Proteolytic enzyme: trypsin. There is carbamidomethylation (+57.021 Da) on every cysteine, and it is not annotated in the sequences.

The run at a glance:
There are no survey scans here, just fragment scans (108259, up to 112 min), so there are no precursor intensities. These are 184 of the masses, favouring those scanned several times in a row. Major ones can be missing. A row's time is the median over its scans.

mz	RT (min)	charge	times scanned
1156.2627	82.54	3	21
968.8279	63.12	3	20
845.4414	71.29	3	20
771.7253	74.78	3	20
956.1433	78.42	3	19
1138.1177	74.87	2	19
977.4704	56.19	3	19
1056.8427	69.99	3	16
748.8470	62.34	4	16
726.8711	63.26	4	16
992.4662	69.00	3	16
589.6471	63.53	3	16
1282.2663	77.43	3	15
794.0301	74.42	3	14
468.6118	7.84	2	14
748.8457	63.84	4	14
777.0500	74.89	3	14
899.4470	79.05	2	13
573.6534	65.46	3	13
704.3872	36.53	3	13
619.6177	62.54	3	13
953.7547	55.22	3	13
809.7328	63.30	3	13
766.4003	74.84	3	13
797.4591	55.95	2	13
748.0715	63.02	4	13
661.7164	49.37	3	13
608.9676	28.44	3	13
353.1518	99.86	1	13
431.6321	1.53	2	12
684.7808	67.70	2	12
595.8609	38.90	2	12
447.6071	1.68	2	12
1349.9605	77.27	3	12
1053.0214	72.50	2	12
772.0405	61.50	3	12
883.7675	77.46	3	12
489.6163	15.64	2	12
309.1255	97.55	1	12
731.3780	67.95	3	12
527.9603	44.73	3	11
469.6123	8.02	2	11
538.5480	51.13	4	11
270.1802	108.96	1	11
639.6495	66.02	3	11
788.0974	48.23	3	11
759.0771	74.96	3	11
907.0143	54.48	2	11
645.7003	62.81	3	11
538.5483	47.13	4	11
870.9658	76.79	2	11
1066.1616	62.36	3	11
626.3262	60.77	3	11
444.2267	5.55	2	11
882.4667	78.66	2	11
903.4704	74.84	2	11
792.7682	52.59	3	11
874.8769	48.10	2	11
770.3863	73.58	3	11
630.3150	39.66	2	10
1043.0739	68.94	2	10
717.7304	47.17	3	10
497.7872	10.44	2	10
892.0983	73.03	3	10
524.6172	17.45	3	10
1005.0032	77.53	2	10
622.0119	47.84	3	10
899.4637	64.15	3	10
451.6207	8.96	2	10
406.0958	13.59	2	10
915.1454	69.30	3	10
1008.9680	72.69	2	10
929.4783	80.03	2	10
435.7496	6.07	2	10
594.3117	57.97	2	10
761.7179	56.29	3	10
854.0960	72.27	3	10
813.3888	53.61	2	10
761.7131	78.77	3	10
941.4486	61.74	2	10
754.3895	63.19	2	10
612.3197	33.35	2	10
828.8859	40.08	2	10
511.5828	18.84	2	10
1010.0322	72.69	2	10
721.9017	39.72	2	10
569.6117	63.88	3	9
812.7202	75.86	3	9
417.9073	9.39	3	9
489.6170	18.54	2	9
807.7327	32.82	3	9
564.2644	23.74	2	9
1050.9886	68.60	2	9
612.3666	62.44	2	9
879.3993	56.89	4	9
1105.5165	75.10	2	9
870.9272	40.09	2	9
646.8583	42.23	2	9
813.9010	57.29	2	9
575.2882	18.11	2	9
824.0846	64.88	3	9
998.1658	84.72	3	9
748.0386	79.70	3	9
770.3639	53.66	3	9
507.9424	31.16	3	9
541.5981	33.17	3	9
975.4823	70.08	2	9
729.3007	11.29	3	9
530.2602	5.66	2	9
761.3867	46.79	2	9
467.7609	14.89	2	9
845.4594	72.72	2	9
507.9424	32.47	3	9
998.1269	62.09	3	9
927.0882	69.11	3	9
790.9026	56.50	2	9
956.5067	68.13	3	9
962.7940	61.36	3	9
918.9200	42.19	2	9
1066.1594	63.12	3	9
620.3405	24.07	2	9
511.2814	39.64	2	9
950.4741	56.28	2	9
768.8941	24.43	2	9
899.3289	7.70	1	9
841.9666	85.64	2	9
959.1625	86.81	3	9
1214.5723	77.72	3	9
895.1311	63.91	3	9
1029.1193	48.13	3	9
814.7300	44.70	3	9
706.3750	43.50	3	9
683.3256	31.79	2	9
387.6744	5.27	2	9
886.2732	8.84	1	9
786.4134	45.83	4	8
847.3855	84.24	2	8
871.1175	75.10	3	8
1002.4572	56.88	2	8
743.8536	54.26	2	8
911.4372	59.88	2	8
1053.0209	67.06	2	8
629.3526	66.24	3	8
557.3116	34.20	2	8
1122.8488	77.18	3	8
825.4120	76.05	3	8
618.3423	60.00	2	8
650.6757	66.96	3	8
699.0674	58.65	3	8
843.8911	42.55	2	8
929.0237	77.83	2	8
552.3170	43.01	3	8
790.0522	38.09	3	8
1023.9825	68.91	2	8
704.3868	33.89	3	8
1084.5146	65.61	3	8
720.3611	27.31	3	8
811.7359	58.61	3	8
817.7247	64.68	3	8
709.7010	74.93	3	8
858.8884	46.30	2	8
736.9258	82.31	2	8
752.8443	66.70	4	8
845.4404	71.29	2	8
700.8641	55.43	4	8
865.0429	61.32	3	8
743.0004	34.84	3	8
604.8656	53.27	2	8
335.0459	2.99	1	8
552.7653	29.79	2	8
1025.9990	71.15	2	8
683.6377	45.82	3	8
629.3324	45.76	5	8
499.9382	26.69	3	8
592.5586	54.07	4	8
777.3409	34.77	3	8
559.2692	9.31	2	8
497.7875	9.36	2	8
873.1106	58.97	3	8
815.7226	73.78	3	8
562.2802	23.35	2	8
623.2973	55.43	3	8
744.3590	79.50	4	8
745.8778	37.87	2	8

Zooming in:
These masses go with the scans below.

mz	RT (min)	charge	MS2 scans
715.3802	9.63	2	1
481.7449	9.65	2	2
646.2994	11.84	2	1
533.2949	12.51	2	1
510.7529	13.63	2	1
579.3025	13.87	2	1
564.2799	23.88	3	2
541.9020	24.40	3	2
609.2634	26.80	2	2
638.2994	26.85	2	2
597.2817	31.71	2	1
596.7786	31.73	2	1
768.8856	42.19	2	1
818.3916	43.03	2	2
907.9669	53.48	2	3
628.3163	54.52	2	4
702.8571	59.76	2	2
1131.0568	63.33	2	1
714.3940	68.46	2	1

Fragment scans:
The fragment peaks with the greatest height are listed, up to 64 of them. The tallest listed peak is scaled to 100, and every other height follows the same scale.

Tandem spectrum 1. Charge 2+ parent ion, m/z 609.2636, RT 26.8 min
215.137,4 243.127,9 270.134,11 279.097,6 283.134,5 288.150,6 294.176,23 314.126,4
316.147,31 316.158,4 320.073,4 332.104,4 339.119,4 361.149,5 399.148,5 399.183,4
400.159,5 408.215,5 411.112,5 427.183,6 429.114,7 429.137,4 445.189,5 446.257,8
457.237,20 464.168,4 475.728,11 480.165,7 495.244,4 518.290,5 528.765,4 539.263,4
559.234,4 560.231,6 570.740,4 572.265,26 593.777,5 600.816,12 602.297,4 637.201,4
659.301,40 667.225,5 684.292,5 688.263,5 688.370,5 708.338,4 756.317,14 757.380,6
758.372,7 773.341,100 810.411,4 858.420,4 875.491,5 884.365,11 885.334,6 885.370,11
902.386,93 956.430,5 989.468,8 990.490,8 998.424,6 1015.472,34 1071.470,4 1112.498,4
Peak labels: no assignments
Ranking: no reliable match

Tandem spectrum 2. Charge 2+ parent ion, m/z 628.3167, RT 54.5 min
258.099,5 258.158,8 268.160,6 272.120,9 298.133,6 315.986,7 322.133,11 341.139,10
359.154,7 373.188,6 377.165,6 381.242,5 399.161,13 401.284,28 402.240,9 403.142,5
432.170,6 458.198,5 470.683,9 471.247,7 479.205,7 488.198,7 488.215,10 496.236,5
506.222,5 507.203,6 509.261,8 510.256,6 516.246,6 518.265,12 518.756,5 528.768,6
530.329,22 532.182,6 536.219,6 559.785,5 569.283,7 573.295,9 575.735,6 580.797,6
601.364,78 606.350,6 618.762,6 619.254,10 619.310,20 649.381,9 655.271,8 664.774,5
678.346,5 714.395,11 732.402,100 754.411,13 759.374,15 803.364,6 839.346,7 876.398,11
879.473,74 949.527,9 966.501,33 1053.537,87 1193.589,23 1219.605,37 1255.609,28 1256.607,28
Peak labels:
- 401.284: y3
- 530.329: y4
- 601.364: y5
- 732.402: y6
- 879.473: y7
- 966.501: y8
- 1053.537: y9
- 377.165: b4
- 655.271: b6
- 714.395: y6-H2O
- 518.265: y9-H2O^2+
- 518.756: y9-NH3^2+
- 569.283: y10-NH3^2+
- 272.120: b3-H2O
- 359.154: b4-H2O
- 506.222: b5-H2O
- 619.310: p-H2O^2+
Ranking: {"TTSSFMAEIIR": "99%"}

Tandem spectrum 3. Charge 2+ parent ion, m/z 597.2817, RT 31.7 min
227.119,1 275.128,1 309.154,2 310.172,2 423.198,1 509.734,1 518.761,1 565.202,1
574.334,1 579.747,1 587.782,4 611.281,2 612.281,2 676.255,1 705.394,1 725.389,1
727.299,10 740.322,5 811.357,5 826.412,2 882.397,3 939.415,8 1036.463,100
Peak labels:
- 310.172: y2
- 611.281: y4
- 740.322: y5
- 811.357: y6
- 882.397: y7
- 939.415: y8
- 1036.463: y9
- 509.734: y9-H2O^2+
- 587.782: p-H2O^2+
- 612.281: y4 iso1
Ranking: {"GVPGAAEWDYK selected as M+1": "99%"}

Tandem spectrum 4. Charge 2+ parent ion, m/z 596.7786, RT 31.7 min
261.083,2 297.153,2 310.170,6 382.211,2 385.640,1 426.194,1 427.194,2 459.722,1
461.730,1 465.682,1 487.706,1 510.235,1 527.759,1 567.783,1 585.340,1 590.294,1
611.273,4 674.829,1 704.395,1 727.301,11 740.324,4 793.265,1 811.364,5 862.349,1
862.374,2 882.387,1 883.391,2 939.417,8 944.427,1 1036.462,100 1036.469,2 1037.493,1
Peak labels:
- 310.170: y2
- 611.273: y4
- 740.324: y5
- 811.364: y6
- 882.387: y7
- 939.417: y8
- 1036.469: y9
- 382.211: b5
- 883.391: b9
- 510.235: y9-NH3^2+
- 297.153: int. PGAA
- 426.194: int. PGAAE
Ranking: {"GVPGAAEWDYK": "99%"}

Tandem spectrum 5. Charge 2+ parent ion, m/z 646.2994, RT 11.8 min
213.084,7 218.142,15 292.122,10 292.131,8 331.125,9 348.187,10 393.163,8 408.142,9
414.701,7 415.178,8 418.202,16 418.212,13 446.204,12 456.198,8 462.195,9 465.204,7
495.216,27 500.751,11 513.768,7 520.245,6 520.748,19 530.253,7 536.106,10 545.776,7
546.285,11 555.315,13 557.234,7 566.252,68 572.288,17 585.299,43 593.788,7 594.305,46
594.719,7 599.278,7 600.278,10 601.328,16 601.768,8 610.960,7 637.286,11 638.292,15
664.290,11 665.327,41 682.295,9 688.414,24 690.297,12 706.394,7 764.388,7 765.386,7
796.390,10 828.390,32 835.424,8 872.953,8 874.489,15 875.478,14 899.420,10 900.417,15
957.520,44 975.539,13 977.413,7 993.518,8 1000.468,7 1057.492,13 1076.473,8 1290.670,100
Peak labels:
- 348.187: y3
- 495.216: y4
- 566.252: y5
- 665.327: y6
- 828.390: y7
- 414.701: y7^2+
- 899.420: y8
- 1000.468: y9
- 500.751: y9^2+
- 1057.492: y10
- 292.131: b3
- 601.328: y6-CH4SO
- 764.388: y7-CH4SO
- 835.424: y8-CH4SO
- 520.245: y10-H2O^2+
- 520.748: y10-NH3^2+
- 601.768: y11-H2O^2+
- 446.204: b5-H2O
- 637.286: p-H2O^2+
Ranking: {"AYGTAYVAM(ox)NSK": "99%"}

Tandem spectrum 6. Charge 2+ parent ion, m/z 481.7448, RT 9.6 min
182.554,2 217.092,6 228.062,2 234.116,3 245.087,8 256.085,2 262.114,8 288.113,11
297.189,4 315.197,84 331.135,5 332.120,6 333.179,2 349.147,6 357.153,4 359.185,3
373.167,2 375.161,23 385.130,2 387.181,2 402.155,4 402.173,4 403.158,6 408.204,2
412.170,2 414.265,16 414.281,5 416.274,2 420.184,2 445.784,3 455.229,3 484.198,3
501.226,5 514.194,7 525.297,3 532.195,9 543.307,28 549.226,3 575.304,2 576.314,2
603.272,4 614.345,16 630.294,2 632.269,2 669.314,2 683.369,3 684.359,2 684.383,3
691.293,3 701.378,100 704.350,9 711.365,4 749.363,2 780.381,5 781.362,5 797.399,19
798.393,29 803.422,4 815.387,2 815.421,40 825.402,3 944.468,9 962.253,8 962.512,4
Peak labels:
- 315.197: y3
- 414.265: y4
- 543.307: y5
- 614.345: y6
- 349.147: b3
- 420.184: b4
- 549.226: b5
- 297.189: y3-H2O
- 525.297: y5-H2O
- 331.135: b3-H2O
- 332.120: b3-NH3
- 402.173: b4-H2O
- 403.158: b4-NH3
- 532.195: b5-NH3
Ranking: {"YNAAEVPAK": "95%"}

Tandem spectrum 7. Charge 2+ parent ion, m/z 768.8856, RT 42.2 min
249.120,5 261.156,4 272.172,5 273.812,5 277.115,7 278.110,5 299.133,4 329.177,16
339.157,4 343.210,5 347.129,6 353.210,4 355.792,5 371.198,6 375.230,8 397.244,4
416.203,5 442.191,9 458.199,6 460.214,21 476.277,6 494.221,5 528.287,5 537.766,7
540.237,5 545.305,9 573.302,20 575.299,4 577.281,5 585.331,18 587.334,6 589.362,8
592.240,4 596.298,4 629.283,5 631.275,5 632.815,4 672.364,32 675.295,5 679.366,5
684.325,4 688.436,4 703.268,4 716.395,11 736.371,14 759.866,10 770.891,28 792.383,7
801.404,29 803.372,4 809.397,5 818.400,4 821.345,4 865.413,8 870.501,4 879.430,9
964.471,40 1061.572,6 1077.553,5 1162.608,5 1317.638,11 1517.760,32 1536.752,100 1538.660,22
Peak labels:
- 585.331: y5
- 672.364: y6
- 801.404: y7
- 964.471: y8
- 1077.553: y9
- 329.177: b3
- 460.214: b4
- 573.302: b5
- 736.371: b6
- 865.413: b7
- 596.298: y10-NH3^2+
- 545.305: a5
- 759.866: p-H2O^2+
- 1536.752: p
Ranking: {"ISQMLYESPAIER": "99%"}

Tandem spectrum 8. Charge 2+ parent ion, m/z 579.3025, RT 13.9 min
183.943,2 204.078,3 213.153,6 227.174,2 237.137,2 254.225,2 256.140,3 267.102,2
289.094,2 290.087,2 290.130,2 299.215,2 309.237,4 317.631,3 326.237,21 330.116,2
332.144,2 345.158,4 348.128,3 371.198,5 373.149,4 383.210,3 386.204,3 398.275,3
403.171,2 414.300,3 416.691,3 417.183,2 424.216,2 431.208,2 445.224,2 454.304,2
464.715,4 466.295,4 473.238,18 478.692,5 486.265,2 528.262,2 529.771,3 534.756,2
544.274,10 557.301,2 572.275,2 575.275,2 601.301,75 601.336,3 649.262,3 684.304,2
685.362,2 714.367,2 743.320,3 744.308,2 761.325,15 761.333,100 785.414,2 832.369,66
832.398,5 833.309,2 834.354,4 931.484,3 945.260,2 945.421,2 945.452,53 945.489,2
Peak labels:
- 473.238: y4
- 544.274: y5
- 601.301: y6
- 761.333: y7
- 832.369: y8
- 416.691: y8^2+
- 945.452: y9
- 529.771: y10^2+
- 326.237: b3
- 557.301: b5
- 685.362: b7
- 743.320: y7-H2O
- 744.308: y7-NH3
- 464.715: y9-NH3^2+
- 227.174: int. IL
- 289.094: int. ACG
- 345.158: int. LAC
Ranking: {"VILACGASNPR": "99%"}

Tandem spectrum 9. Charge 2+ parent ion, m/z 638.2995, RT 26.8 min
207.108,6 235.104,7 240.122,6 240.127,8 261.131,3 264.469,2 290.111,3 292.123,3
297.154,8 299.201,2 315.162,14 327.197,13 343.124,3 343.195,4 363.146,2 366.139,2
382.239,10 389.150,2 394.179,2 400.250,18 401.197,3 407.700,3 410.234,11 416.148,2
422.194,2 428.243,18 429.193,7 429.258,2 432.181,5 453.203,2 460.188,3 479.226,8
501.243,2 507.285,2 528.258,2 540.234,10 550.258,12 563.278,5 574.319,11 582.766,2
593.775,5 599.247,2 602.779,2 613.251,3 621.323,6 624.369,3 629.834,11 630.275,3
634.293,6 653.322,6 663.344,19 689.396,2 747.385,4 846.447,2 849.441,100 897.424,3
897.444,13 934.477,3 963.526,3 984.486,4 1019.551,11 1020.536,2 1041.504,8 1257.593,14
Compared with scan 5, the neutral mass is about 16.00 Da lighter. Shared peaks include that scan's b3. Moved by the same mass: that scan's y4 to 479.226, y5 to 550.258, y9 to 984.486, y10 to 1041.504.
Peak labels:
- 479.226: y4
- 550.258: y5
- 984.486: y9
- 1041.504: y10
- 602.779: y11^2+
- 235.104: b2
- 292.123: b3
- 593.775: y11-H2O^2+
- 207.108: a2
Ranking: {"AYGTAYVAMNSK": "90%"}
Probable co-eluting peptide: EKGIPVISYDR (2+, m/z 638.84): b3 315.162, b4 428.243, y3 453.203, y4 540.234, b6 624.369, y5 653.322, y7 849.441

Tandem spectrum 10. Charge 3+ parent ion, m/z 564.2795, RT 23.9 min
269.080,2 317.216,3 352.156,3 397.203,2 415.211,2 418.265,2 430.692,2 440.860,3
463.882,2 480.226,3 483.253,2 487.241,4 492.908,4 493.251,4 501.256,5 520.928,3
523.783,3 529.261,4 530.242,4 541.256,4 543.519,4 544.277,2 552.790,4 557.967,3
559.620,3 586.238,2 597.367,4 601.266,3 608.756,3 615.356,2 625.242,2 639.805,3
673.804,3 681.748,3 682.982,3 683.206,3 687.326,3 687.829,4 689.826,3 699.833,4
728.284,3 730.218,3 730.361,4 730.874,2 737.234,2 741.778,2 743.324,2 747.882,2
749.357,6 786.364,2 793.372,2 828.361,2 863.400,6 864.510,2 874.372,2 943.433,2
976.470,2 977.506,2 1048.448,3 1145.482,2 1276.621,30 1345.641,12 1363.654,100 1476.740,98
Peak labels: no assignments
Ranking: not identified

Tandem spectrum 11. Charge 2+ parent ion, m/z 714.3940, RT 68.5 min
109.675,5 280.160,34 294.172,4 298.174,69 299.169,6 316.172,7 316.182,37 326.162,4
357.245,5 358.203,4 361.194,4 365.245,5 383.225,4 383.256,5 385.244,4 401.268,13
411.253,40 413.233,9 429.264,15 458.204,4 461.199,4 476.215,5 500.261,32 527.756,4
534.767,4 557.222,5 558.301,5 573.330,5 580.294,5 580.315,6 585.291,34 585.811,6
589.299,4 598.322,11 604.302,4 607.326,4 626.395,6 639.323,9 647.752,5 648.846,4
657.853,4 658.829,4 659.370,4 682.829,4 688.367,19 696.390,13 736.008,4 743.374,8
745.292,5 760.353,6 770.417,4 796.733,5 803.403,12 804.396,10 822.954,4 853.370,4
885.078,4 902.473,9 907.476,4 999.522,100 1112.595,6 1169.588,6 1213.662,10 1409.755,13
Peak labels:
- 361.194: y2
- 589.299: y4
- 688.367: y5
- 803.403: y6
- 902.473: y7
- 999.522: y8
- 500.261: y8^2+
- 1112.595: y9
- 1213.662: y10
- 607.326: y10^2+
- 657.853: y11^2+
- 316.182: b3
- 429.264: b4
- 598.322: y10-H2O^2+
- 648.846: y11-H2O^2+
- 298.174: b3-H2O
- 411.253: b4-H2O
- 401.268: a4
- 413.233: int. TTLP
- 639.323: int. PVDVVE
Ranking: {"ITTLPVDVVEWR": "99%"}

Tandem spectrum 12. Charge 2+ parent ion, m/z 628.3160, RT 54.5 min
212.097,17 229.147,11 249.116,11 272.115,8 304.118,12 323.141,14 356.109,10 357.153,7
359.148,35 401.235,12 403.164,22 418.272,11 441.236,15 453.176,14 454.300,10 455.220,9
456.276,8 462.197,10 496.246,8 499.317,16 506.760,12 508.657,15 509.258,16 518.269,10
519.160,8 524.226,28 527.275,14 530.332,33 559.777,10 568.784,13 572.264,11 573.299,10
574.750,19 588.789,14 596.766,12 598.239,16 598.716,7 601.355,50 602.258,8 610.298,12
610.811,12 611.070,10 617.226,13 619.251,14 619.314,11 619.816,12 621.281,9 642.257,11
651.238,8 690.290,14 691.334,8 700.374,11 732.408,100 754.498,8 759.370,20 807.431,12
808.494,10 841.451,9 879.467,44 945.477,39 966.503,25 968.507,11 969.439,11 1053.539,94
The same precursor as scan 2 and at about the same time. The peaks in common include scan 2's y4, y5, y6, y7, y8 and y9.
Peak labels:
- 530.332: y4
- 601.355: y5
- 732.408: y6
- 879.467: y7
- 966.503: y8
- 1053.539: y9
- 527.275: y9^2+
- 524.226: b5
- 518.269: y9-H2O^2+
- 568.784: y10-H2O^2+
- 619.314: p-H2O^2+
- 619.816: p-NH3^2+
- 453.176: int. SSFM
Ranking: {"TTSSFMAEIIR": "99%"}

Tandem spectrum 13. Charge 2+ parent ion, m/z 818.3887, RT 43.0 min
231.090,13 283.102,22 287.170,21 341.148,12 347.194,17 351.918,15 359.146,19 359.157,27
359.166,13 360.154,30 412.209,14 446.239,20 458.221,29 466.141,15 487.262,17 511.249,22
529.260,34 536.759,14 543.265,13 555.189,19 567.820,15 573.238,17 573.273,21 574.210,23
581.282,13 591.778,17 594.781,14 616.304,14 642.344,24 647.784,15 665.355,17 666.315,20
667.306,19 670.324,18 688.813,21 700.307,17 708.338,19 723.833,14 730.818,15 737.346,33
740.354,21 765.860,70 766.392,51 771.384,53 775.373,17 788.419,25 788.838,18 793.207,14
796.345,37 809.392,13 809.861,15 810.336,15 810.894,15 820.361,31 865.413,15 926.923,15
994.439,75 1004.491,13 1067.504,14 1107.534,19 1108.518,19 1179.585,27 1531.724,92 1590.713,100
Peak labels:
- 666.315: y6
- 737.346: y7
- 865.413: y8
- 994.439: y9
- 1107.534: y10
- 359.157: b4
- 458.221: b5
- 529.260: b6
- 642.344: b7
- 771.384: b8
- 581.282: y11-NH3^2+
- 341.148: b4-H2O
- 511.249: b6-H2O
- 1067.504: b11-H2O
- 809.392: p-H2O^2+
Ranking: {"VSGDVALEQADAFDAK": "90%"}

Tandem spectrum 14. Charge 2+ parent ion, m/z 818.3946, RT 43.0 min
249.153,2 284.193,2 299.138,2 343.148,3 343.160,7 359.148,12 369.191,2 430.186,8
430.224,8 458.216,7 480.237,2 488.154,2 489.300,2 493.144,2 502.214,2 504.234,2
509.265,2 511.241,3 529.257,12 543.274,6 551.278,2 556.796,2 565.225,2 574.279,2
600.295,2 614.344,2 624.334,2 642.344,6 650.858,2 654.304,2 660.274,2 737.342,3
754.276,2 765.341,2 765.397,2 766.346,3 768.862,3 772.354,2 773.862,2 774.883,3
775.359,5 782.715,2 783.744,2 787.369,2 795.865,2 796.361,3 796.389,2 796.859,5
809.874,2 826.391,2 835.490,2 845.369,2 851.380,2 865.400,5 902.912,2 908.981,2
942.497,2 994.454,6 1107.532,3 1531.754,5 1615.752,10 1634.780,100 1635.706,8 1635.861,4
The same precursor as scan 13 and at about the same time. The peaks in common include that scan's b4, b5, b6, b7, y7, y8, y9 and y10.
Peak labels:
- 480.237: y4
- 551.278: y5
- 737.342: y7
- 865.400: y8
- 994.454: y9
- 1107.532: y10
- 768.862: y15^2+
- 359.148: b4
- 458.216: b5
- 529.257: b6
- 642.344: b7
- 511.241: b6-H2O
- 624.334: b7-H2O
- 430.224: a5
- 614.344: a7
- 809.874: p-NH3^2+
Ranking: {"VSGDVALEQADAFDAK": "99%"}

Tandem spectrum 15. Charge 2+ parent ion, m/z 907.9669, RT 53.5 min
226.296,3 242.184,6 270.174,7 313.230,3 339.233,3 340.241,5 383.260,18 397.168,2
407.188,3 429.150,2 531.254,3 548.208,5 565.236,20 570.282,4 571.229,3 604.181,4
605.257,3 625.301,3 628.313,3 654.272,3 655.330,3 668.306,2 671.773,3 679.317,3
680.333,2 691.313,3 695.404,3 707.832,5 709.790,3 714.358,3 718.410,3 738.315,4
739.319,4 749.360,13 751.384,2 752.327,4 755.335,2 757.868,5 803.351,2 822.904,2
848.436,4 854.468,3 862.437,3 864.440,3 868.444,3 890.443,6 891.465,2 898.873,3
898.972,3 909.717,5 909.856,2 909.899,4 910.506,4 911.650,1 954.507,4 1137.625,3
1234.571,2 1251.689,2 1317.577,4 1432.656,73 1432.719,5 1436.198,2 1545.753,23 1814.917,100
Peak labels:
- 565.236: y4
- 749.360: y6
- 862.437: y7
- 1234.571: y10
- 668.306: y11^2+
- 1432.656: y12
- 1545.753: y13
- 822.904: y14^2+
- 270.174: b3
- 383.260: b4
- 695.404: b7
- 1137.625: b11
- 848.436: b15^2+
- 548.208: y4-NH3
- 1317.577: y11-H2O
- 707.832: y12-H2O^2+
- 242.184: a3
- 898.972: p-H2O^2+
- 1814.917: p
- 571.229: int. PTNEE
Ranking: {"VAVIPTNEELAICRET": "99%"}

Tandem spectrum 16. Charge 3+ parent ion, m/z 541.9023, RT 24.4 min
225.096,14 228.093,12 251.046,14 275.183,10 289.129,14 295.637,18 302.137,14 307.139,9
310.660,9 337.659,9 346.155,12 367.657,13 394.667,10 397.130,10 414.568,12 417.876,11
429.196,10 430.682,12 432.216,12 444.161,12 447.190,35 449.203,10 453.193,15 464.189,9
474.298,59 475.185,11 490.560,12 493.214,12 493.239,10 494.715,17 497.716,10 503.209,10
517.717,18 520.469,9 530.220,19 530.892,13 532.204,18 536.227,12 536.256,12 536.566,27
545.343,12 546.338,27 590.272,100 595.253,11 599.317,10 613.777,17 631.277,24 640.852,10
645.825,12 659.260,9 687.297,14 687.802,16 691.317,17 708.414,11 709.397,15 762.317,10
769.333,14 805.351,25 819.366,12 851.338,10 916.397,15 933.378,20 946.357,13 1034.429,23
Peak labels:
- 307.139: y2
- 493.214: y3
- 590.272: y4
- 295.637: y4^2+
- 691.317: y5
- 346.155: y5^2+
- 805.351: y6
- 687.297: y12^2+
- 475.185: b4
- 532.204: b5
- 631.277: b6
- 762.317: b7
- 933.378: b9
- 1034.429: b10
- 517.717: b10^2+
- 289.129: y2-H2O
- 394.667: y6-NH3^2+
- 536.227: p-NH3^3+
- 687.802: y12^2+ iso1
Ranking: {"SYSHGVMGNTPWCK": "99%"}

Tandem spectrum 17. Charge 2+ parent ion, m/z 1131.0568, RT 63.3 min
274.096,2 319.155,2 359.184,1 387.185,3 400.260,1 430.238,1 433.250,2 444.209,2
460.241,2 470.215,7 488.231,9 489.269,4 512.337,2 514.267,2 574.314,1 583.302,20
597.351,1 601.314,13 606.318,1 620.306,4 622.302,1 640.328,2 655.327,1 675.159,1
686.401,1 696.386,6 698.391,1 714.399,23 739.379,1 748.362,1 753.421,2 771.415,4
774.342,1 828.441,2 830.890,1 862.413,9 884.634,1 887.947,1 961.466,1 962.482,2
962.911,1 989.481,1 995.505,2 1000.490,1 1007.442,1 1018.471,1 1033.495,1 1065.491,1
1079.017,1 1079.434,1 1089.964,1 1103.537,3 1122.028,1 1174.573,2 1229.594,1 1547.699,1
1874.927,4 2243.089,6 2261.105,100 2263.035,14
Peak labels:
- 319.155: y3
- 489.269: y5
- 620.306: y6
- 748.362: y7
- 862.413: y8
- 961.466: y9
- 1103.537: y11
- 1174.573: y12
- 1547.699: y17
- 774.342: y17^2+
- 830.890: y18^2+
- 1874.927: y20
- 387.185: b4
- 488.231: b5
- 601.314: b6
- 714.399: b7
- 771.415: b8
- 828.441: b9
- 1000.490: b11
- 1229.594: b14
- 622.302: y13-H2O^2+
- 1079.017: y23-NH3^2+
- 470.215: b5-H2O
- 583.302: b6-H2O
- 696.386: b7-H2O
- 753.421: b8-H2O
- 686.401: a7
- 1122.028: p-H2O^2+
- 2261.105: p
Ranking: {"SDAITIIGGGDSAAAVNQMGLGDK": "99%"}

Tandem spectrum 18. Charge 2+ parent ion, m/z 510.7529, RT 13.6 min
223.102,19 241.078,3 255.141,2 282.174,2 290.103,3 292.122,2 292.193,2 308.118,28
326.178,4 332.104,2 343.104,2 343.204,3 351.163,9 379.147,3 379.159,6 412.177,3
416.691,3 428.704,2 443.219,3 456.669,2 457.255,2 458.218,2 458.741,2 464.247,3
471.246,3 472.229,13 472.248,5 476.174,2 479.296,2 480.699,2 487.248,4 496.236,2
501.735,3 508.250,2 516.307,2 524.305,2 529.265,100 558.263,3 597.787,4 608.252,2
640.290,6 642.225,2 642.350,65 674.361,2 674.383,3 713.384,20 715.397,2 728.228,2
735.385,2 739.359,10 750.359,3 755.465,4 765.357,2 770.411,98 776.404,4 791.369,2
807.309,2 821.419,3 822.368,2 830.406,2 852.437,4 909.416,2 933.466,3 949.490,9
Peak labels:
- 343.204: y3
- 472.248: y4
- 529.265: y5
- 642.350: y6
- 713.384: y7
- 770.411: y8
- 933.466: y9
- 308.118: b3
- 379.159: b4
- 255.141: y2-NH3
- 326.178: y3-NH3
- 223.102: a2
- 351.163: a4
Ranking: {"SYGAIGEAPR": "99%"}

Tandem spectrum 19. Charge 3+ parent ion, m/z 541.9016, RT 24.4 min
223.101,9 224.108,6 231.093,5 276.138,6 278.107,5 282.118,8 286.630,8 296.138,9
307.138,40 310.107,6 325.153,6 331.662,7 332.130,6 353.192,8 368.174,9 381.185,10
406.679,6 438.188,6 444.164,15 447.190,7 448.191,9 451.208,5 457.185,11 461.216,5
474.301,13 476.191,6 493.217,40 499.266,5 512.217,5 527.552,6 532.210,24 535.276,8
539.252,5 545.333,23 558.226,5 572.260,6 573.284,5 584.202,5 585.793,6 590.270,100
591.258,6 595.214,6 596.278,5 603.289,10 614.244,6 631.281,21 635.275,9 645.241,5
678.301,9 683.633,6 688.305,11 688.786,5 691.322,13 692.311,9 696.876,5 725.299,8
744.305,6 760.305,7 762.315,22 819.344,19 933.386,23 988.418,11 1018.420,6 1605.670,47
Same precursor as scan 16 and at about the same time. Shared peaks include scan 16's b5, b6, b7, b9, y2, y3, y4 and y5.
Peak labels:
- 307.138: y2
- 493.217: y3
- 590.270: y4
- 691.322: y5
- 532.210: b5
- 631.281: b6
- 762.315: b7
- 819.344: b8
- 933.386: b9
- 476.191: y3-NH3
- 572.260: y4-H2O
- 635.275: y11-NH3^2+
- 678.301: y12-H2O^2+
- 760.305: y13-NH3^2+
- 457.185: b4-H2O
- 744.305: b7-H2O
- 282.118: int. SHG
- 381.185: int. SHGV
- 444.164: int. PWC
Ranking: {"SYSHGVMGNTPWCK": "99%"}

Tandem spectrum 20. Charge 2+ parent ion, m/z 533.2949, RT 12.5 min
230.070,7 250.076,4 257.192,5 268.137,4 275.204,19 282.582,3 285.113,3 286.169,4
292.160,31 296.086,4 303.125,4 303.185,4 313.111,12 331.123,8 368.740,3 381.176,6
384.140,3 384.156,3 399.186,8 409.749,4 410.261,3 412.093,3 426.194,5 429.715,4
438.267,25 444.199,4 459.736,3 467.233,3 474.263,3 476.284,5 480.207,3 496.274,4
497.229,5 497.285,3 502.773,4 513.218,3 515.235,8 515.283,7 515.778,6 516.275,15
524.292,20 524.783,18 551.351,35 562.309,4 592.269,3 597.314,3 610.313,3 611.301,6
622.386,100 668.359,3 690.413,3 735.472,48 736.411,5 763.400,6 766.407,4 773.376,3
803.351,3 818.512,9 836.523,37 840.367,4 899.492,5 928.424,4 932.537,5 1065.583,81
Peak labels:
- 275.204: y2
- 438.267: y3
- 551.351: y4
- 622.386: y5
- 735.472: y6
- 836.523: y7
- 331.123: b3
- 444.199: b4
- 515.235: b5
- 303.185: y5-NH3^2+
- 818.512: y7-H2O
- 932.537: y8-H2O
- 313.111: b3-H2O
- 426.194: b4-H2O
- 497.229: b5-H2O
- 610.313: b6-H2O
- 611.301: b6-NH3
- 773.376: b7-H2O
- 303.125: a3
- 524.292: p-H2O^2+
- 524.783: p-NH3^2+
- 1065.583: p
- 476.284: int. ALYK
Ranking: {"DNTIALYKK": "99%"}

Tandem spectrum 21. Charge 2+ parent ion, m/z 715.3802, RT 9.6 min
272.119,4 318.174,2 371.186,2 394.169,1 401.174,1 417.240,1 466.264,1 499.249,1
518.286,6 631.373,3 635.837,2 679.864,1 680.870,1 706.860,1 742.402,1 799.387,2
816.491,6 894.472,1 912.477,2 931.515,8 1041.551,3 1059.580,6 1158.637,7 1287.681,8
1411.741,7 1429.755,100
Peak labels:
- 318.174: y3
- 417.240: y4
- 518.286: y5
- 631.373: y6
- 816.491: y8
- 931.515: y9
- 466.264: y9^2+
- 1059.580: y10
- 1158.637: y11
- 1287.681: y12
- 679.864: y13^2+
- 272.119: b3
- 371.186: b4
- 499.249: b5
- 799.387: b8
- 912.477: b9
- 1041.551: y10-H2O
- 635.837: y12-NH3^2+
- 894.472: b9-H2O
- 706.860: p-NH3^2+
- 1429.755: p
Ranking: {"AAEVQDGKITVNGK": "99%"}

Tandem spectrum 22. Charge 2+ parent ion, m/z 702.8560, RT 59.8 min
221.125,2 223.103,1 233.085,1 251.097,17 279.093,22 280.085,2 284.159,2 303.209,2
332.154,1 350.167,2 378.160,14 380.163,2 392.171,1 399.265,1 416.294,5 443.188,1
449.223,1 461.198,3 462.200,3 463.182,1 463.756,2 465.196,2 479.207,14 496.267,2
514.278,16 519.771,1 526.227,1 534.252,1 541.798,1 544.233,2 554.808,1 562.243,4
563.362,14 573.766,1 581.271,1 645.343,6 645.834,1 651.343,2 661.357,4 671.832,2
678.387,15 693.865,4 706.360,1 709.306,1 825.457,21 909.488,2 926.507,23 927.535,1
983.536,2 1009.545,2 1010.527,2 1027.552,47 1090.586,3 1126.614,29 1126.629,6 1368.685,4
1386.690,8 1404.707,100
Peak labels:
- 303.209: y2
- 416.294: y3
- 563.362: y4
- 678.387: y5
- 825.457: y6
- 926.507: y7
- 463.756: y7^2+
- 1027.552: y8
- 514.278: y8^2+
- 1126.629: y9
- 645.343: y10^2+
- 279.093: b2
- 378.160: b3
- 479.207: b4
- 399.265: y3-NH3
- 661.357: y5-NH3
- 909.488: y7-NH3
- 1009.545: y8-H2O
- 1010.527: y8-NH3
- 554.808: y9-H2O^2+
- 461.198: b4-H2O
- 562.243: b5-H2O
- 709.306: b6-H2O
- 251.097: a2
- 350.167: a3
- 693.865: p-H2O^2+
- 1404.707: p
- 465.196: int. TTFD
Ranking: {"DYVTTFDFLKR": "99%"}

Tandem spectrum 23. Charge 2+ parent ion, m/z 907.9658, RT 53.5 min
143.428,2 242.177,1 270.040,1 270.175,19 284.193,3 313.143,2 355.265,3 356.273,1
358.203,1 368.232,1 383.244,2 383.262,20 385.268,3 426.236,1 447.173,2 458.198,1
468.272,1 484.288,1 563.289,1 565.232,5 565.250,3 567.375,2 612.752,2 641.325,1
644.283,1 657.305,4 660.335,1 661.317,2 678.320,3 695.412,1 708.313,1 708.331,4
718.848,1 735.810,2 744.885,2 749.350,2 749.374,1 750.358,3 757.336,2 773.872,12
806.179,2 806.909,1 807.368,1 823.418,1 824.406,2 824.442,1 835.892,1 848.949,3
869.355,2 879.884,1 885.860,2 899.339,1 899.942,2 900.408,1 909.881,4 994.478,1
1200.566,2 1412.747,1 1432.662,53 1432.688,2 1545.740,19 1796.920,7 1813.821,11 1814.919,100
Same precursor as scan 15 and at about the same time. Recurring here: scan 15's b3, b4, b7, y4, y6, y12 and y13.
Peak labels:
- 565.232: y4
- 678.320: y5
- 749.350: y6
- 1432.662: y12
- 1545.740: y13
- 270.175: b3
- 383.262: b4
- 695.412: b7
- 824.442: b8
- 708.331: y12-NH3^2+
- 355.265: a4
- 1814.919: p
- 284.193: int. AVI
Ranking: {"VAVIPTNEELAICRET": "90%"}

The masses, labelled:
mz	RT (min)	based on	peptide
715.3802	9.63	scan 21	AAEVQDGKITVNGK
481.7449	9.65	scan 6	YNAAEVPAK
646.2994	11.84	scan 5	AYGTAYVAM(ox)NSK
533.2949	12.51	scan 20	DNTIALYKK
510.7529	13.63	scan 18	SYGAIGEAPR
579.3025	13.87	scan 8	VILACGASNPR
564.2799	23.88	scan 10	no label
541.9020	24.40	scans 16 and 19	SYSHGVMGNTPWCK
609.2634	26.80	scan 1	no label
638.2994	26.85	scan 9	AYGTAYVAMNSK
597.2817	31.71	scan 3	GVPGAAEWDYK selected as M+1
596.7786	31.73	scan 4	GVPGAAEWDYK
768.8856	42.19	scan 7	ISQMLYESPAIER
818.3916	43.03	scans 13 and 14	VSGDVALEQADAFDAK
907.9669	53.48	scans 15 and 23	VAVIPTNEELAICRET
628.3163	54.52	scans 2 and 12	TTSSFMAEIIR
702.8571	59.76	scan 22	DYVTTFDFLKR
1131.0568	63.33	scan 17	SDAITIIGGGDSAAAVNQMGLGDK
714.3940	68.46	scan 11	ITTLPVDVVEWR